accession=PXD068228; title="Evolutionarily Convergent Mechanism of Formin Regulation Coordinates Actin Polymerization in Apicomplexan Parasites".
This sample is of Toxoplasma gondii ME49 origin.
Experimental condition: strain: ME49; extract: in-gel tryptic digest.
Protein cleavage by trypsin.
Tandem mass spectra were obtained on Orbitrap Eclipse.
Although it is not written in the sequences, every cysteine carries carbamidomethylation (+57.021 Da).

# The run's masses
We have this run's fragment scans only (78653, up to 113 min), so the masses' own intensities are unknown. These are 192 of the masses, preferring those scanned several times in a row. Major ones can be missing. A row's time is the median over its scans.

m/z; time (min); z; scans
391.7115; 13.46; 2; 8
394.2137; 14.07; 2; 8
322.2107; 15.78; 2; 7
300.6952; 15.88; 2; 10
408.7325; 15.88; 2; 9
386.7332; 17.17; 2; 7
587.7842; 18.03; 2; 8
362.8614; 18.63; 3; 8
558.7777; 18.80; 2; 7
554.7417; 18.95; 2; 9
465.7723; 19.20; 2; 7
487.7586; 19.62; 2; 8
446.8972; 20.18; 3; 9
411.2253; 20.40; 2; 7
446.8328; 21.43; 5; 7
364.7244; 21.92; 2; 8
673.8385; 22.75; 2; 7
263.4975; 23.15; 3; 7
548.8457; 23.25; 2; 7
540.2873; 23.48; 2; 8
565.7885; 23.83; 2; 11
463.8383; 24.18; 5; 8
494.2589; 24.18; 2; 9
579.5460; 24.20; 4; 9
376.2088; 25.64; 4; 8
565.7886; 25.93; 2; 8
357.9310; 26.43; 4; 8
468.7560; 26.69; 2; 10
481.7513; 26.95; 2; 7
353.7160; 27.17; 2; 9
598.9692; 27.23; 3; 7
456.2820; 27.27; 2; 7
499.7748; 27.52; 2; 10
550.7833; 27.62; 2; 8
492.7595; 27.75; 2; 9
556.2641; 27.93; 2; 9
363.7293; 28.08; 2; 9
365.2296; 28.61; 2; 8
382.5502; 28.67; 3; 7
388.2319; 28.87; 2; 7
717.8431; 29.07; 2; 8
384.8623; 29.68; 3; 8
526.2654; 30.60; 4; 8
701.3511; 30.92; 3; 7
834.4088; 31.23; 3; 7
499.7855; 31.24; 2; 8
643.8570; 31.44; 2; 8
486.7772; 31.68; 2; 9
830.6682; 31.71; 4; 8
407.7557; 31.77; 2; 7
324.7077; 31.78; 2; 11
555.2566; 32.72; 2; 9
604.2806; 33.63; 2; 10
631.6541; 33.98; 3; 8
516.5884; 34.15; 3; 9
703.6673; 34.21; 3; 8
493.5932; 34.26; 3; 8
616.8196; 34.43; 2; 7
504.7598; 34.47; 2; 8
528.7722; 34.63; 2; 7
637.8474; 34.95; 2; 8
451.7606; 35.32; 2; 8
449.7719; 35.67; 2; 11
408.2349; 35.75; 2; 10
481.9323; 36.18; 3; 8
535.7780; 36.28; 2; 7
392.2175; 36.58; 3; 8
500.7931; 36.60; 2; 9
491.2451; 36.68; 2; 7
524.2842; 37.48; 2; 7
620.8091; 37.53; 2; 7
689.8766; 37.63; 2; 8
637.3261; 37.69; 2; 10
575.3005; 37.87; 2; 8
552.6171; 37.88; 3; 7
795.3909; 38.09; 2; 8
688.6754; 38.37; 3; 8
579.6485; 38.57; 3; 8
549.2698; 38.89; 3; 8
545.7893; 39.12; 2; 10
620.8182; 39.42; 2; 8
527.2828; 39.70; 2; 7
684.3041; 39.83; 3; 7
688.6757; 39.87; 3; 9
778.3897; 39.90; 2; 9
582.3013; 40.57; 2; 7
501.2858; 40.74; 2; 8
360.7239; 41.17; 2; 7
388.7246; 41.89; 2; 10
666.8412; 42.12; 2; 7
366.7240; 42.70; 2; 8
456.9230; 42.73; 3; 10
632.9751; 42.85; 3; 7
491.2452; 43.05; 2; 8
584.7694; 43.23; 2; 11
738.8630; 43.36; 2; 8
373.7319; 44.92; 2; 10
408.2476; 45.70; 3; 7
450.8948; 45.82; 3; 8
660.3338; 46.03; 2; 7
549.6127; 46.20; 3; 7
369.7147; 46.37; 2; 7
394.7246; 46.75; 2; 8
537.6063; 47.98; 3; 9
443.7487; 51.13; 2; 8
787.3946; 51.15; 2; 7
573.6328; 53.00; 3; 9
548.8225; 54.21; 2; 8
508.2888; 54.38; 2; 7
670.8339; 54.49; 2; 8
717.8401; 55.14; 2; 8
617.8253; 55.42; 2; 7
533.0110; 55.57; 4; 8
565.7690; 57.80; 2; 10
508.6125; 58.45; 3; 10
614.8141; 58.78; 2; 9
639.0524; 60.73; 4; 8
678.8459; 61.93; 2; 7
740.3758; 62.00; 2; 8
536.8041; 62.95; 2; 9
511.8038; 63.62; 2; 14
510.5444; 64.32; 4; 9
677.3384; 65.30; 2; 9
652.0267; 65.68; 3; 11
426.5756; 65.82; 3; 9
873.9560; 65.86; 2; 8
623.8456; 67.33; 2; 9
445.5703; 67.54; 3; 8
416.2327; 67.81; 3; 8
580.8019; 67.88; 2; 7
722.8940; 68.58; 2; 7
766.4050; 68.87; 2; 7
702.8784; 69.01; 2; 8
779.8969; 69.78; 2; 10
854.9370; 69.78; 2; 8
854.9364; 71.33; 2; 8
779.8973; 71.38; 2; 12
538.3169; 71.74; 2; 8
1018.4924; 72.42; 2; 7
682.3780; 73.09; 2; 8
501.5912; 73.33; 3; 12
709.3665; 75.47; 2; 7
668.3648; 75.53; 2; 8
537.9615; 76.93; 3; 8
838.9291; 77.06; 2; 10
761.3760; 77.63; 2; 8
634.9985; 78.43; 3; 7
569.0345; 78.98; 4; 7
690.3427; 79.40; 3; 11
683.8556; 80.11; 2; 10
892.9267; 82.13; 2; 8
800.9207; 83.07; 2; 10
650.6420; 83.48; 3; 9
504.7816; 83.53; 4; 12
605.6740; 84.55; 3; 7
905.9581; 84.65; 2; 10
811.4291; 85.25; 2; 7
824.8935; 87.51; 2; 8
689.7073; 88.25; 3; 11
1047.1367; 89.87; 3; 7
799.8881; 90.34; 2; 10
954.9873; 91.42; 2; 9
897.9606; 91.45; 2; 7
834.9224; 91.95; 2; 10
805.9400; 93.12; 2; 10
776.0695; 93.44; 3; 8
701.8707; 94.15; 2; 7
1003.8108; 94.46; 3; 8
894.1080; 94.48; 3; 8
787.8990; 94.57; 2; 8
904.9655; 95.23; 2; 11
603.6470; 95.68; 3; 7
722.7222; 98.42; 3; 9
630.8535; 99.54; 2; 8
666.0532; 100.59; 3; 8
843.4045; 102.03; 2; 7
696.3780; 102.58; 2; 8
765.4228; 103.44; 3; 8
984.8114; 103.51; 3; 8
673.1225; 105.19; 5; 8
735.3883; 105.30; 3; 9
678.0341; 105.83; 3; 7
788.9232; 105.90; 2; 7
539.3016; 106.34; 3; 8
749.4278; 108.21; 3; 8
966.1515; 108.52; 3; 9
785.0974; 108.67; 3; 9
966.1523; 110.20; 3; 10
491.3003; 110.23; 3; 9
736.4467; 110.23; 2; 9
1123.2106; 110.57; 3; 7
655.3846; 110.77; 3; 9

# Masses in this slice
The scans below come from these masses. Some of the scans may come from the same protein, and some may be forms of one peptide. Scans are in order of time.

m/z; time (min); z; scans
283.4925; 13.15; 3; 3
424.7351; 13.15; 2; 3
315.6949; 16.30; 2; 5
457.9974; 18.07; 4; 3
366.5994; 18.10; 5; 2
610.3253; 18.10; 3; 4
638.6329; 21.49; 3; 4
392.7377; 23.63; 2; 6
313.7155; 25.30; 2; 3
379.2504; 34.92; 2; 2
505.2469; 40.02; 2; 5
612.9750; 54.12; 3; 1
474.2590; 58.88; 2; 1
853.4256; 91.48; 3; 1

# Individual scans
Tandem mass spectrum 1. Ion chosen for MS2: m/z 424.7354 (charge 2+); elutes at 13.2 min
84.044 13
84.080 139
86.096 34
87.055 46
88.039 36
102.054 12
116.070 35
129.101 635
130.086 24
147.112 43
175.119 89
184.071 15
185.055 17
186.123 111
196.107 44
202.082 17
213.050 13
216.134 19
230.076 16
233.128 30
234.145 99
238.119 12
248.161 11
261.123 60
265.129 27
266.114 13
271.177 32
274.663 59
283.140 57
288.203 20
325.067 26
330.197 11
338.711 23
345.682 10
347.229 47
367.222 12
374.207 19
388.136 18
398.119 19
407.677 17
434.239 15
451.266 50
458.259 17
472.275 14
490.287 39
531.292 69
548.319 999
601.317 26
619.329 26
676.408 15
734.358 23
Identified fragments: 175.12 = y1+ +R, 288.20 = y2+ +I, 451.27 = y3+ +Y, 548.32 = y4+ +P, 274.66 = y4++, 676.41 = y5+ +K, 338.71 = y5++, 367.22 = y6++ +G, 271.18 = y2-NH3+, 434.24 = y3-NH3+, 531.29 = y4-NH3+, 330.20 = y5-NH3++, 283.14 = b3-H2O+, 88.04 = a1+, 186.12 = internal-GK, 233.13 = internal-PY-CO, 261.12 = internal-PY, 374.21 = internal-PYI, 84.08 = K-NH3 immonium, 86.10 = L/I immonium
First choice: DGKPYIR (highly likely, 90%); KGDYLPR (less likely, 5%)

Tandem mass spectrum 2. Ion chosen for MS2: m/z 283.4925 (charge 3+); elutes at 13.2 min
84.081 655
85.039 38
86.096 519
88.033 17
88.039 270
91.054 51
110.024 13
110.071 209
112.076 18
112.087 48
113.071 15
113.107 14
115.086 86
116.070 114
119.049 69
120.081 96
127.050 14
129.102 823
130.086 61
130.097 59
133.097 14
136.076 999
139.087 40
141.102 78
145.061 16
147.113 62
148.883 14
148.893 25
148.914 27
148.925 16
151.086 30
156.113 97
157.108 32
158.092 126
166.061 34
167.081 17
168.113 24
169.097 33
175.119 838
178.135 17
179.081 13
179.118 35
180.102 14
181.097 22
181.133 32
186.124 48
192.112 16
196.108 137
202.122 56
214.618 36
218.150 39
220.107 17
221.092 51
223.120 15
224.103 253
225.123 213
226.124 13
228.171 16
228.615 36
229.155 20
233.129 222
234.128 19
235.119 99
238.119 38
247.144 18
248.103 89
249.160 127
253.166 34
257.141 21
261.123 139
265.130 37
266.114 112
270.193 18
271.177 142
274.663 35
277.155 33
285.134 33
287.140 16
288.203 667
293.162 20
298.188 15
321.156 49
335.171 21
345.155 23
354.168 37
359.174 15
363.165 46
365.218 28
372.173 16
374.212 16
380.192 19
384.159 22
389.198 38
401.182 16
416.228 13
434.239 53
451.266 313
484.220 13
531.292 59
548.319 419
Identified fragments: 175.12 = y1+ +R, 288.20 = y2+ +I, 451.27 = y3+ +Y, 548.32 = y4+ +P, 274.66 = y4++, 157.11 = y1-H2O+, 158.09 = y1-NH3+, 270.19 = y2-H2O+, 271.18 = y2-NH3+, 434.24 = y3-NH3+, 531.29 = y4-NH3+, 380.19 = b4-H2O+, 88.04 = a1+, 145.06 = a2+, 186.12 = internal-GK, 233.13 = internal-PY-CO, 249.16 = internal-YI-CO, 261.12 = internal-PY, 277.16 = internal-YI, 84.08 = K-NH3 immonium, 86.10 = L/I immonium, 112.09 = R-NH3 immonium, 136.08 = Y immonium
First choice: DGKPYIR (about even, 40%); KGDYPLR (less likely, 25%); KGDYLPR (less likely, 5%)

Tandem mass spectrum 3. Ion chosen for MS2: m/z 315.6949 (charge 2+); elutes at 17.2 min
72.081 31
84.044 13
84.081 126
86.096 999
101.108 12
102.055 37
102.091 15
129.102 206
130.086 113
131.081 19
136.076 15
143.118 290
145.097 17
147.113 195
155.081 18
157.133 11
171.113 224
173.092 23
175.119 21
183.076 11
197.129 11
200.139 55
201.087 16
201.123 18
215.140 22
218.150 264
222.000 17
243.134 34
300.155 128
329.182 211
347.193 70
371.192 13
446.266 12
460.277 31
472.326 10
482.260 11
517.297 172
Identified fragments: none
First choice: unknown

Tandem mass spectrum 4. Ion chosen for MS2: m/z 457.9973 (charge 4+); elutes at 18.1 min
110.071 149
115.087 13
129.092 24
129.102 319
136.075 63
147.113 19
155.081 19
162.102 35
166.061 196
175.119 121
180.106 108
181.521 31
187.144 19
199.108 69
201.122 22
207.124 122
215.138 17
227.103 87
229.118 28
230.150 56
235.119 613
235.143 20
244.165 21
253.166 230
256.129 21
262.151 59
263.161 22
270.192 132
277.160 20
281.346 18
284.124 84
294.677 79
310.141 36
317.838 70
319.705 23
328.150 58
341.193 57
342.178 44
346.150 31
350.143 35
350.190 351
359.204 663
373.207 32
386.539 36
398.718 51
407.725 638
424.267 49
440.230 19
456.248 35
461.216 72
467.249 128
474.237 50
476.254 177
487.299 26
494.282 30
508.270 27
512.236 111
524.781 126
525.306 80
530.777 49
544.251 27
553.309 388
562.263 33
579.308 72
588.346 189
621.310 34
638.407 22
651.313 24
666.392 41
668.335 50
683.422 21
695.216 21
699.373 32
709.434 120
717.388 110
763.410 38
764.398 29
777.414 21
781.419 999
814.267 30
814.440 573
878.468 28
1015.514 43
Identified fragments: 175.12 = y1+ +R, 262.15 = y2+ +S, 359.20 = y3+ +P, 180.11 = y3++, 487.30 = y4+ +K, 588.35 = y5+ +T, 294.68 = y5++, 717.39 = y6+ +E, 814.44 = y7+ +P, 407.73 = y7++, 476.25 = y8++ +H, 317.84 = y8+++, 524.78 = y9++ +P, 350.19 = y9+++, 270.19 = b2+ +LR, 424.27 = b4+ +PG, 553.31 = b5+ +E, 277.16 = b5++, 666.39 = b6+ +I, 781.42 = b7+ +D, 878.47 = b8+ +P, 508.27 = b9++ +H, 341.19 = y3-H2O+, 342.18 = y3-NH3+, 699.37 = y6-H2O+, 398.72 = y7-H2O++, 467.25 = y8-H2O++, 253.17 = b2-NH3+, 763.41 = b7-H2O+, 764.40 = b7-NH3+, 155.08 = internal-PG, 199.11 = internal-PE-CO, 201.12 = internal-ID-CO, 207.12 = internal-PH-CO, 227.10 = internal-PE, 229.12 = internal-ID, 230.15 = internal-TK, 235.12 = internal-PH, 284.12 = internal-PGE, 310.14 = internal-PET-H2O, 328.15 = internal-PET, 456.25 = internal-PETK, 461.22 = internal-PHPE, 512.24 = internal-PGEID, 562.26 = internal-PHPET, 110.07 = H immonium
First choice: LRPGEIDPHPETKPSR (almost certain, 99%)

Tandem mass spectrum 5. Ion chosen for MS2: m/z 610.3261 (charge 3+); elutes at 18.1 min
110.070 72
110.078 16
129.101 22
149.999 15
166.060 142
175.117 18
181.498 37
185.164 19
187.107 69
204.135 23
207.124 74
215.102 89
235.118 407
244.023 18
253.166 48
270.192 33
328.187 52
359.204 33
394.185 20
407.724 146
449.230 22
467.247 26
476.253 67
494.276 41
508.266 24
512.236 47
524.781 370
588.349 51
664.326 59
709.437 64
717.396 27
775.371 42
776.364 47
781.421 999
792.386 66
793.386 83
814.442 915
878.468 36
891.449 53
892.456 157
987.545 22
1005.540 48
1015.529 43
The same neutral mass as scan 4, in a different charge state and at about the same time. The peaks in common include that scan's y1+, y3+, y5+, y6+, y7+, y7++, y8++ and y9++.
Identified fragments: 175.12 = y1+ +R, 359.20 = y3+ +PS, 588.35 = y5+ +TK, 717.40 = y6+ +E, 814.44 = y7+ +P, 407.72 = y7++, 476.25 = y8++ +H, 524.78 = y9++ +P, 270.19 = b2+ +LR, 781.42 = b7+, 878.47 = b8+ +P, 1015.53 = b9+ +H, 508.27 = b9++, 467.25 = y8-H2O++, 253.17 = b2-NH3+, 207.12 = internal-PH-CO, 235.12 = internal-PH, 512.24 = internal-PGEID, 110.07 = H immonium
First choice: LRPGEIDPHPETKPSR (almost certain, 99%)
Another precursor seems to contribute: DVIVQSQSGTGK (2+, m/z 609.82): 204.14 = y2+, 215.10 = b2+, 328.19 = b3+, 664.33 = y7+, 792.39 = y8+, 891.45 = y9+

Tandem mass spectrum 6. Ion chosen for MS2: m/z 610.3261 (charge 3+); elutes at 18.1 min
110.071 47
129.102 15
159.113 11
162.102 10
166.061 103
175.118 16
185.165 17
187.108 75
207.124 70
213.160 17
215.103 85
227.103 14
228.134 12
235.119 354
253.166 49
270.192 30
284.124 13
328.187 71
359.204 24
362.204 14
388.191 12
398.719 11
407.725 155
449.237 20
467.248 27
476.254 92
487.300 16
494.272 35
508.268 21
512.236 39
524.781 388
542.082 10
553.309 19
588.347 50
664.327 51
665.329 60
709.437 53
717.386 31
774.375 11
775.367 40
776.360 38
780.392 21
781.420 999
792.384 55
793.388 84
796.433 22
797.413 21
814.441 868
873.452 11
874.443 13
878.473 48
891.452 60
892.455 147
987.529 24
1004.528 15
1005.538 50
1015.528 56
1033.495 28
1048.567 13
The same precursor as scan 5 and at about the same time. The peaks in common include that scan's y1+, y3+, y5+, y6+, y7+, y7++, y8++ and y9++.
Identified fragments: 175.12 = y1+ +R, 359.20 = y3+ +PS, 487.30 = y4+ +K, 588.35 = y5+ +T, 717.39 = y6+ +E, 814.44 = y7+ +P, 407.73 = y7++, 476.25 = y8++ +H, 524.78 = y9++ +P, 780.39 = y14++, 270.19 = b2+ +LR, 553.31 = b5+ +PGE, 781.42 = b7+ +ID, 878.47 = b8+ +P, 1015.53 = b9+ +H, 508.27 = b9++, 796.43 = y7-H2O+, 797.41 = y7-NH3+, 398.72 = y7-H2O++, 467.25 = y8-H2O++, 253.17 = b2-NH3+, 207.12 = internal-PH-CO, 227.10 = internal-PE, 235.12 = internal-PH, 284.12 = internal-PGE, 512.24 = internal-PGEID, 110.07 = H immonium
First choice: LRPGEIDPHPETKPSR (almost certain, 99%)
Another precursor seems to contribute: DVIVQSQSGTGK (2+, m/z 609.82): 215.10 = b2+, 328.19 = b3+, 362.20 = y4+, 449.24 = y5+, 664.33 = y7+, 792.38 = y8+, 891.45 = y9+

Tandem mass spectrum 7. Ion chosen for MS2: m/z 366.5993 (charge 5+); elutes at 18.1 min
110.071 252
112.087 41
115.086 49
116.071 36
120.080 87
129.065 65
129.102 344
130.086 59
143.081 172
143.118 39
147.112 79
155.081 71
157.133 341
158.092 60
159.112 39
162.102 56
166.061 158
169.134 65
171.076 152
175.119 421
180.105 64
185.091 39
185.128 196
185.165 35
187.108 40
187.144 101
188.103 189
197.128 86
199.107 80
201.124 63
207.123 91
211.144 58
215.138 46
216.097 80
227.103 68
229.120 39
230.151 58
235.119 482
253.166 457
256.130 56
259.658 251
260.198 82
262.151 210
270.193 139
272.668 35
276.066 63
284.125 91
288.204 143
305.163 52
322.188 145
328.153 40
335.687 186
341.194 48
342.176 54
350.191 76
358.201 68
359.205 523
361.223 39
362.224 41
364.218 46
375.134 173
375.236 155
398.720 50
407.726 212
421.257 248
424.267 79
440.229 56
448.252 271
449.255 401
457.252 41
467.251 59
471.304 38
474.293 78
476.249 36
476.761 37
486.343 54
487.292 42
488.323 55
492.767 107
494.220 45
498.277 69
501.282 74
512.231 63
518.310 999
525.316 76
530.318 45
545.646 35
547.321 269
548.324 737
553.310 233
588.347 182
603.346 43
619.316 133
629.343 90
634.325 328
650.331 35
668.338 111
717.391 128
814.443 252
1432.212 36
The same neutral mass as scan 4, at another charge and at about the same time. Shared peaks include scan 4's y2+, y3+, y3++, y5+, y6+, y7+, y7++ and y9+++.
Identified fragments: 175.12 = y1+ +R, 262.15 = y2+ +S, 359.21 = y3+ +P, 180.11 = y3++, 588.35 = y5+ +TK, 717.39 = y6+ +E, 814.44 = y7+ +P, 407.73 = y7++, 350.19 = y9+++ +PH, 270.19 = b2+ +LR, 424.27 = b4+ +PG, 553.31 = b5+ +E, 158.09 = y1-NH3+, 341.19 = y3-H2O+, 342.18 = y3-NH3+, 398.72 = y7-H2O++, 467.25 = y8-H2O++, 253.17 = b2-NH3+, 525.32 = a5+, 284.13 = internal-PGE, 328.15 = internal-PET, 440.23 = internal-RPGE, 110.07 = H immonium, 112.09 = R-NH3 immonium
First choice: LRPGEIDPHPETKPSR (almost certain, 99%)

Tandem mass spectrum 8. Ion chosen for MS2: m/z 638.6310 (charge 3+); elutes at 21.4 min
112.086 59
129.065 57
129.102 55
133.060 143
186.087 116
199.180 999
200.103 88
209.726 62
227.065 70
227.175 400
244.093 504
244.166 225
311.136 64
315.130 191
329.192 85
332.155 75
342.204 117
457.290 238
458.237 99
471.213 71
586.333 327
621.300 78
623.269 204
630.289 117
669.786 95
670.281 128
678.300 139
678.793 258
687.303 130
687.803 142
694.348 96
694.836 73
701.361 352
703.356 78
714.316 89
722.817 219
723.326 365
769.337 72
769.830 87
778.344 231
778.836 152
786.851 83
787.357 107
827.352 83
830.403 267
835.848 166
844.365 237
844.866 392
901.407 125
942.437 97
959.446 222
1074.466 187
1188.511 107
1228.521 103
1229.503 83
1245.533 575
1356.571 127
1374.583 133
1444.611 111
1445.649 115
Identified fragments: 244.17 = y2+ +PK, 457.29 = y4+ +GR, 586.33 = y5+ +E, 701.36 = y6+ +D, 830.40 = y7+ +E, 959.45 = y8+ +E, 1074.47 = y9+ +D, 1188.51 = y10+ +N, 1245.53 = y11+ +G, 623.27 = y11++, 687.30 = y12++ +Q, 722.82 = y13++ +A, 786.85 = y14++ +Q, 844.37 = y15++ +D, 227.18 = b2+ +LL, 342.20 = b3+ +D, 129.10 = y1-H2O+, 1228.52 = y11-NH3+, 1356.57 = y12-NH3+, 678.30 = y12-H2O++, 678.79 = y12-NH3++, 714.32 = y13-NH3++, 778.34 = y14-NH3++, 835.85 = y15-NH3++, 827.35 = b15-NH3++, 199.18 = a2+, 186.09 = internal-QG, 200.10 = internal-QA, 244.09 = internal-DQ, 315.13 = internal-DQA, 112.09 = R-NH3 immonium, 687.80 = y12++ isotope, 723.33 = y13++ isotope, 787.36 = y14++ isotope, 844.87 = y15++ isotope
First choice: LLDQAQGNDEEDEGRPK (almost certain, 99%)

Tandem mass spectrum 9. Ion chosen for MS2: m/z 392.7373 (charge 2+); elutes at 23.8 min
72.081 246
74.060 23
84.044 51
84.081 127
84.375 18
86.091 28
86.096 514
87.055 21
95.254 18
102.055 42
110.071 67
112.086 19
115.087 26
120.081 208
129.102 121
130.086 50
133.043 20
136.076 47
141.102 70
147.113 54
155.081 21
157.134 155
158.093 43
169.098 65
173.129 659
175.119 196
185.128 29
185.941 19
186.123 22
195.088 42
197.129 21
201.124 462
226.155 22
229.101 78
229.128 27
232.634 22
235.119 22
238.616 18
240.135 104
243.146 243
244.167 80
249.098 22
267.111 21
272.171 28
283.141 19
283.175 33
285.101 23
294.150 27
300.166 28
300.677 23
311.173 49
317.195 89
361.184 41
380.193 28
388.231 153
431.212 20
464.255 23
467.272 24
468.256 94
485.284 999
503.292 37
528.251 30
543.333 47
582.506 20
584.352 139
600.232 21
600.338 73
Identified fragments: 175.12 = y1+ +R, 317.20 = y3+ +AA, 388.23 = y4+ +A, 485.28 = y5+ +P, 243.15 = y5++, 584.35 = y6+ +V, 201.12 = b2+ +SL, 158.09 = y1-NH3+, 229.13 = y2-NH3+, 300.17 = y3-NH3+, 468.26 = y5-NH3+, 173.13 = a2+, 141.10 = internal-PA-CO, 169.10 = internal-PA, 197.13 = internal-VP, 240.14 = internal-PAA, 311.17 = internal-PAAA, 72.08 = V immonium, 86.10 = L/I immonium, 112.09 = R-NH3 immonium
First choice: SLVPAAAR (almost certain, 99%)

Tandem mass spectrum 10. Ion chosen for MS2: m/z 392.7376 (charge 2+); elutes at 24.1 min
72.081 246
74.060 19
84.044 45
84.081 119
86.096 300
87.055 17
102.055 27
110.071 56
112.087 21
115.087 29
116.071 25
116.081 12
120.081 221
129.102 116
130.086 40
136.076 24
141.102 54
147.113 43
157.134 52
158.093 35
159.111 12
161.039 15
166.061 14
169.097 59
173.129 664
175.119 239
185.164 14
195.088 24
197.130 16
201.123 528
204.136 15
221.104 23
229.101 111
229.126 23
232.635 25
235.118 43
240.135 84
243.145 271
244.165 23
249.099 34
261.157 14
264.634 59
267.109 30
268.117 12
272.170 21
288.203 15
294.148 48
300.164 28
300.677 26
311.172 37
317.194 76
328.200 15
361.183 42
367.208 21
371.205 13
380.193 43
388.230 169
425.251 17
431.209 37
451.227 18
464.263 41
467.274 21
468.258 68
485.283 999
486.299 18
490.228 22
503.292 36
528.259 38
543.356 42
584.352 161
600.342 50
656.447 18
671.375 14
Same precursor as scan 9 and at about the same time. Shared peaks include scan 9's b2+, y1+, y3+, y4+, y5+, y5++ and y6+.
Identified fragments: 175.12 = y1+ +R, 317.19 = y3+ +AA, 388.23 = y4+ +A, 485.28 = y5+ +P, 243.15 = y5++, 584.35 = y6+ +V, 201.12 = b2+ +SL, 158.09 = y1-NH3+, 300.16 = y3-NH3+, 371.21 = y4-NH3+, 468.26 = y5-NH3+, 173.13 = a2+, 141.10 = internal-PA-CO, 169.10 = internal-PA, 197.13 = internal-VP, 240.14 = internal-PAA, 311.17 = internal-PAAA, 72.08 = V immonium, 86.10 = L/I immonium, 112.09 = R-NH3 immonium
First choice: SLVPAAAR (almost certain, 99%)
Another precursor seems to contribute: EHLAFSEADR (3+, m/z 392.19): 267.11 = b2+, 361.18 = y3+, 380.19 = b3+, 451.23 = b4+, 490.23 = y4+

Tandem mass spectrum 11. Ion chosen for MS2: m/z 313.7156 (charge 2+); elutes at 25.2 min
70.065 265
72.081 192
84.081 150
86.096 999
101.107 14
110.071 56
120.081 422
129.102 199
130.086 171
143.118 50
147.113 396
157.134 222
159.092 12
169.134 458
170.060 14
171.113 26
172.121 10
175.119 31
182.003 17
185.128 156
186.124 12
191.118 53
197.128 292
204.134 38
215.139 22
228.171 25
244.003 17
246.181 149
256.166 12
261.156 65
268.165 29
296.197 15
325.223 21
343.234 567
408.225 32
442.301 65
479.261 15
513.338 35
Identified fragments: none
First choice: no confident match

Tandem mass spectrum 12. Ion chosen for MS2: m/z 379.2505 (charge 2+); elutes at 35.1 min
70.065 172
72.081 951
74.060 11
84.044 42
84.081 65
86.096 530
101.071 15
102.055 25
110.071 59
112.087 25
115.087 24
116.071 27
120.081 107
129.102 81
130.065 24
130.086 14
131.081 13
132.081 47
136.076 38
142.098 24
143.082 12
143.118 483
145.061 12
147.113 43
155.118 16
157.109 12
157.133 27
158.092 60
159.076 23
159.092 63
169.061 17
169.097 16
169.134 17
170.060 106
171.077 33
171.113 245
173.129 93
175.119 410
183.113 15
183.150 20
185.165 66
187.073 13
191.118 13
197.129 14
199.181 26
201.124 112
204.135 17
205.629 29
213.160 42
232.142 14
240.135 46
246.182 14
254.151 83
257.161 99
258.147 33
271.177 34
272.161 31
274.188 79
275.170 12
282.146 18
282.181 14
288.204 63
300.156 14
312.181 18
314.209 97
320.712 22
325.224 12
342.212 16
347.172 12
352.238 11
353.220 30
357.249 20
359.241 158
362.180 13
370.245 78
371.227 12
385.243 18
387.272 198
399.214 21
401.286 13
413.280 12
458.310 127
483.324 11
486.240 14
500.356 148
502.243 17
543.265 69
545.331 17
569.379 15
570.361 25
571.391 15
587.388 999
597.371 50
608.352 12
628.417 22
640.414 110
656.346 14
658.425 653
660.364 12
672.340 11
Identified fragments: 175.12 = y1+ +R, 274.19 = y2+ +V, 387.27 = y3+ +L, 500.36 = y4+ +L, 587.39 = y5+ +S, 658.43 = y6+ +A, 171.11 = b2+ +VA, 258.15 = b3+ +S, 371.23 = b4+ +L, 157.11 = y1-H2O+, 158.09 = y1-NH3+, 257.16 = y2-NH3+, 483.32 = y4-NH3+, 569.38 = y5-H2O+, 570.36 = y5-NH3+, 640.41 = y6-H2O+, 320.71 = y6-H2O++, 240.14 = b3-H2O+, 353.22 = b4-H2O+, 143.12 = a2+, 370.25 = p-H2O++, 131.08 = internal-AS-CO, 159.08 = internal-AS, 173.13 = internal-SL-CO, 183.11 = internal-SL-H2O, 185.17 = internal-LV-CO, 201.12 = internal-SL, 213.16 = internal-LV, 254.15 = internal-ASL-H2O, 272.16 = internal-ASL, 314.21 = internal-SLL, 385.24 = internal-ASLL, 413.28 = internal-SLLV, 72.08 = V immonium, 86.10 = L/I immonium, 112.09 = R-NH3 immonium
First choice: VASLLVR (almost certain, 99%)

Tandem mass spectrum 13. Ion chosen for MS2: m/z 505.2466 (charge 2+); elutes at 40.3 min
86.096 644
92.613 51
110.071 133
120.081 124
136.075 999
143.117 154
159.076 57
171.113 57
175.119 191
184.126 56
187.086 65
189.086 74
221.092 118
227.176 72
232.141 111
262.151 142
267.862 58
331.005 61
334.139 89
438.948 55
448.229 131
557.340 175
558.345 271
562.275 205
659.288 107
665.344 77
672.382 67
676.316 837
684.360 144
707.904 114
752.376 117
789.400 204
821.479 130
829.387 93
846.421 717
Identified fragments: 175.12 = y1+ +R, 262.15 = y2+ +S, 448.23 = y3+ +W, 562.28 = y4+ +N, 676.32 = y5+ +N, 789.40 = y6+ +I, 846.42 = y7+ +G, 221.09 = b2+ +YG, 659.29 = y5-NH3+, 143.12 = internal-GI-CO, 171.11 = internal-GI, 86.10 = L/I immonium, 136.08 = Y immonium
First choice: YGINNWSR (almost certain, 99%)

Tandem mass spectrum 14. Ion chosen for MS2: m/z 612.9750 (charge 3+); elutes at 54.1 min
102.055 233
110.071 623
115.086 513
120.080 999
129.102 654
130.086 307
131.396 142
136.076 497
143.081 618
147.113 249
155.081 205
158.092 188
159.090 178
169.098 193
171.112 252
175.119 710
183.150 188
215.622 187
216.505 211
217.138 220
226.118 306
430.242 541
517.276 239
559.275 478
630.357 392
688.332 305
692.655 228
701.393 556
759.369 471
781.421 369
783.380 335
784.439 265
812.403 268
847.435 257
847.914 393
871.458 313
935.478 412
Identified fragments: 175.12 = y1+ +R, 430.24 = y4+ +PSA, 215.62 = y4++, 559.28 = y5+ +E, 688.33 = y6+ +E, 759.37 = y7+ +A, 169.10 = b2+ +AP, 226.12 = b3+ +G, 781.42 = b9+, 158.09 = y1-NH3+, 102.06 = E immonium
First choice: APGLLSGNAPAEAEEPSAR (highly likely, 90%)

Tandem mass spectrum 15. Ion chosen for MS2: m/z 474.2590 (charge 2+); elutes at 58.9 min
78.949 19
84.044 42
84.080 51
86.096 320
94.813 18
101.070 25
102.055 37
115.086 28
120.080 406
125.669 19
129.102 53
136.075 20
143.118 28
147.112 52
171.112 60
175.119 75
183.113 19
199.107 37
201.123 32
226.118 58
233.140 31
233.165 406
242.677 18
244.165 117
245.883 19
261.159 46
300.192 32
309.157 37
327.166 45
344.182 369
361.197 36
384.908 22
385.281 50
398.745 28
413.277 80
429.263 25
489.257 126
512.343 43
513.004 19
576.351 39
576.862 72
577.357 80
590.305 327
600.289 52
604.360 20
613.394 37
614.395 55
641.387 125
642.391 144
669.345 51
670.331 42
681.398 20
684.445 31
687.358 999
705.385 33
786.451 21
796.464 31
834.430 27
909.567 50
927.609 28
Identified fragments: 175.12 = y1+ +R, 361.20 = y2+ +W, 489.26 = y3+ +Q, 590.31 = y4+ +T, 687.36 = y5+ +P, 344.18 = y5++, 834.43 = y6+ +F, 261.16 = b2+ +LF, 669.35 = y5-H2O+, 670.33 = y5-NH3+, 233.17 = a2+, 171.11 = internal-PT-CO, 199.11 = internal-PT, 309.16 = internal-PTQ-H2O, 327.17 = internal-PTQ, 84.04 = Q-NH3 immonium, 86.10 = L/I immonium, 101.07 = Q immonium, 120.08 = F immonium
First choice: LFPTQWR (almost certain, 99%)

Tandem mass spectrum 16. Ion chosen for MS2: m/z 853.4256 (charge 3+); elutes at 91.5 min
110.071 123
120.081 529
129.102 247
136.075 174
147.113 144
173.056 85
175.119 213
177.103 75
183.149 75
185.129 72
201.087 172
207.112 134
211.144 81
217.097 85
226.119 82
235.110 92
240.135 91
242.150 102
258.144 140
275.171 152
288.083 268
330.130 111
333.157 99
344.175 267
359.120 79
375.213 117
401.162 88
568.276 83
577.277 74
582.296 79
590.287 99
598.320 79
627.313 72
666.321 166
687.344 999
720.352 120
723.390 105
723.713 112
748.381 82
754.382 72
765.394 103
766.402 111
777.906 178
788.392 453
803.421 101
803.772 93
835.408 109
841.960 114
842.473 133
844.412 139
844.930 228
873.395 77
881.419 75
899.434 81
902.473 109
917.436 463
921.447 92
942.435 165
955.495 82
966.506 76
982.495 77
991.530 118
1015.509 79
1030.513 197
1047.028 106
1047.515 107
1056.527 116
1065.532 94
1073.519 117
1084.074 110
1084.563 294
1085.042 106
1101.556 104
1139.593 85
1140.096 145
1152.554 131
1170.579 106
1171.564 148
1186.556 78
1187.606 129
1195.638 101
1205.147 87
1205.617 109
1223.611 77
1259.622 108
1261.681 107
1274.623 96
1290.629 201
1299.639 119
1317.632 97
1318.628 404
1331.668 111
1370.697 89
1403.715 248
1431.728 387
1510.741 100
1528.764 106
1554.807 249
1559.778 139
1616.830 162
Identified fragments: 175.12 = y1+ +R, 590.29 = y6+, 687.34 = y7+ +P, 344.18 = y7++, 788.39 = y8+ +T, 917.44 = y9+ +E, 1030.51 = y10+ +L, 1101.56 = y11+ +A, 1259.62 = y13+ +AS, 1616.83 = y16+ +PFI, 235.11 = b2+ +FS, 942.44 = b9+, 1186.56 = b11+ +PF, 1299.64 = b12+ +I, 1170.58 = y12-H2O+, 1171.56 = y12-NH3+, 217.10 = b2-H2O+, 720.35 = b14-H2O++, 1510.74 = b15-H2O+, 207.11 = a2+, 226.12 = internal-PGA, 110.07 = H immonium, 120.08 = F immonium
First choice: FSAEDALAHPFIASALETPGAASER (almost certain, 99%)

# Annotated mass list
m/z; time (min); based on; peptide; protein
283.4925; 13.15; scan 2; DGKPYIR (only a guess); Chaperonin protein BiP (A0A125YJG5), if the peptide is right
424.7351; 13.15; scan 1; DGKPYIR; Chaperonin protein BiP (A0A125YJG5)
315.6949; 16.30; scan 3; not assigned; -
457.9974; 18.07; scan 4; LRPGEIDPHPETKPSR; Myb family DNA-binding domain-containing protein (S8GDA5)
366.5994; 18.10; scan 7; LRPGEIDPHPETKPSR; Myb family DNA-binding domain-containing protein (S8GDA5)
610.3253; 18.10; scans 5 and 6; LRPGEIDPHPETKPSR; Myb family DNA-binding domain-containing protein (S8GDA5)
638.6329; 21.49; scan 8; LLDQAQGNDEEDEGRPK; Myb family DNA-binding domain-containing protein (S8GDA5)
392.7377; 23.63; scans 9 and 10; SLVPAAAR; Myb family DNA-binding domain-containing protein (S8GDA5)
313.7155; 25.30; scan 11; not assigned; -
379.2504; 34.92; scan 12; VASLLVR; Myb family DNA-binding domain-containing protein (S8GDA5)
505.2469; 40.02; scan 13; YGINNWSR; Myb family DNA-binding domain-containing protein (S8GDA5)
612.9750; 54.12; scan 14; APGLLSGNAPAEAEEPSAR; CMGC kinase, putative (S8ESC4)
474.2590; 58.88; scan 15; LFPTQWR; Myb family DNA-binding domain-containing protein (S8GDA5)
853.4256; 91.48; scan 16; FSAEDALAHPFIASALETPGAASER; CMGC kinase, putative (S8ESC4)

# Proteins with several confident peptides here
- Scans 4, 5, 6, 7, 8, 9, 10, 12, 13 and 15: 6 peptides of Myb family DNA-binding domain-containing protein (TGME49_275480, S8GDA5). These scans cover residues 26-40, 77-83, 103-119, 121-128 and 146-161 of its 888 residues.
- Scans 14 and 16: 2 peptides of CMGC kinase, putative (TGME49_250850, S8ESC4). These scans cover residues 1515-1533 and 2229-2253 of its 2684 residues.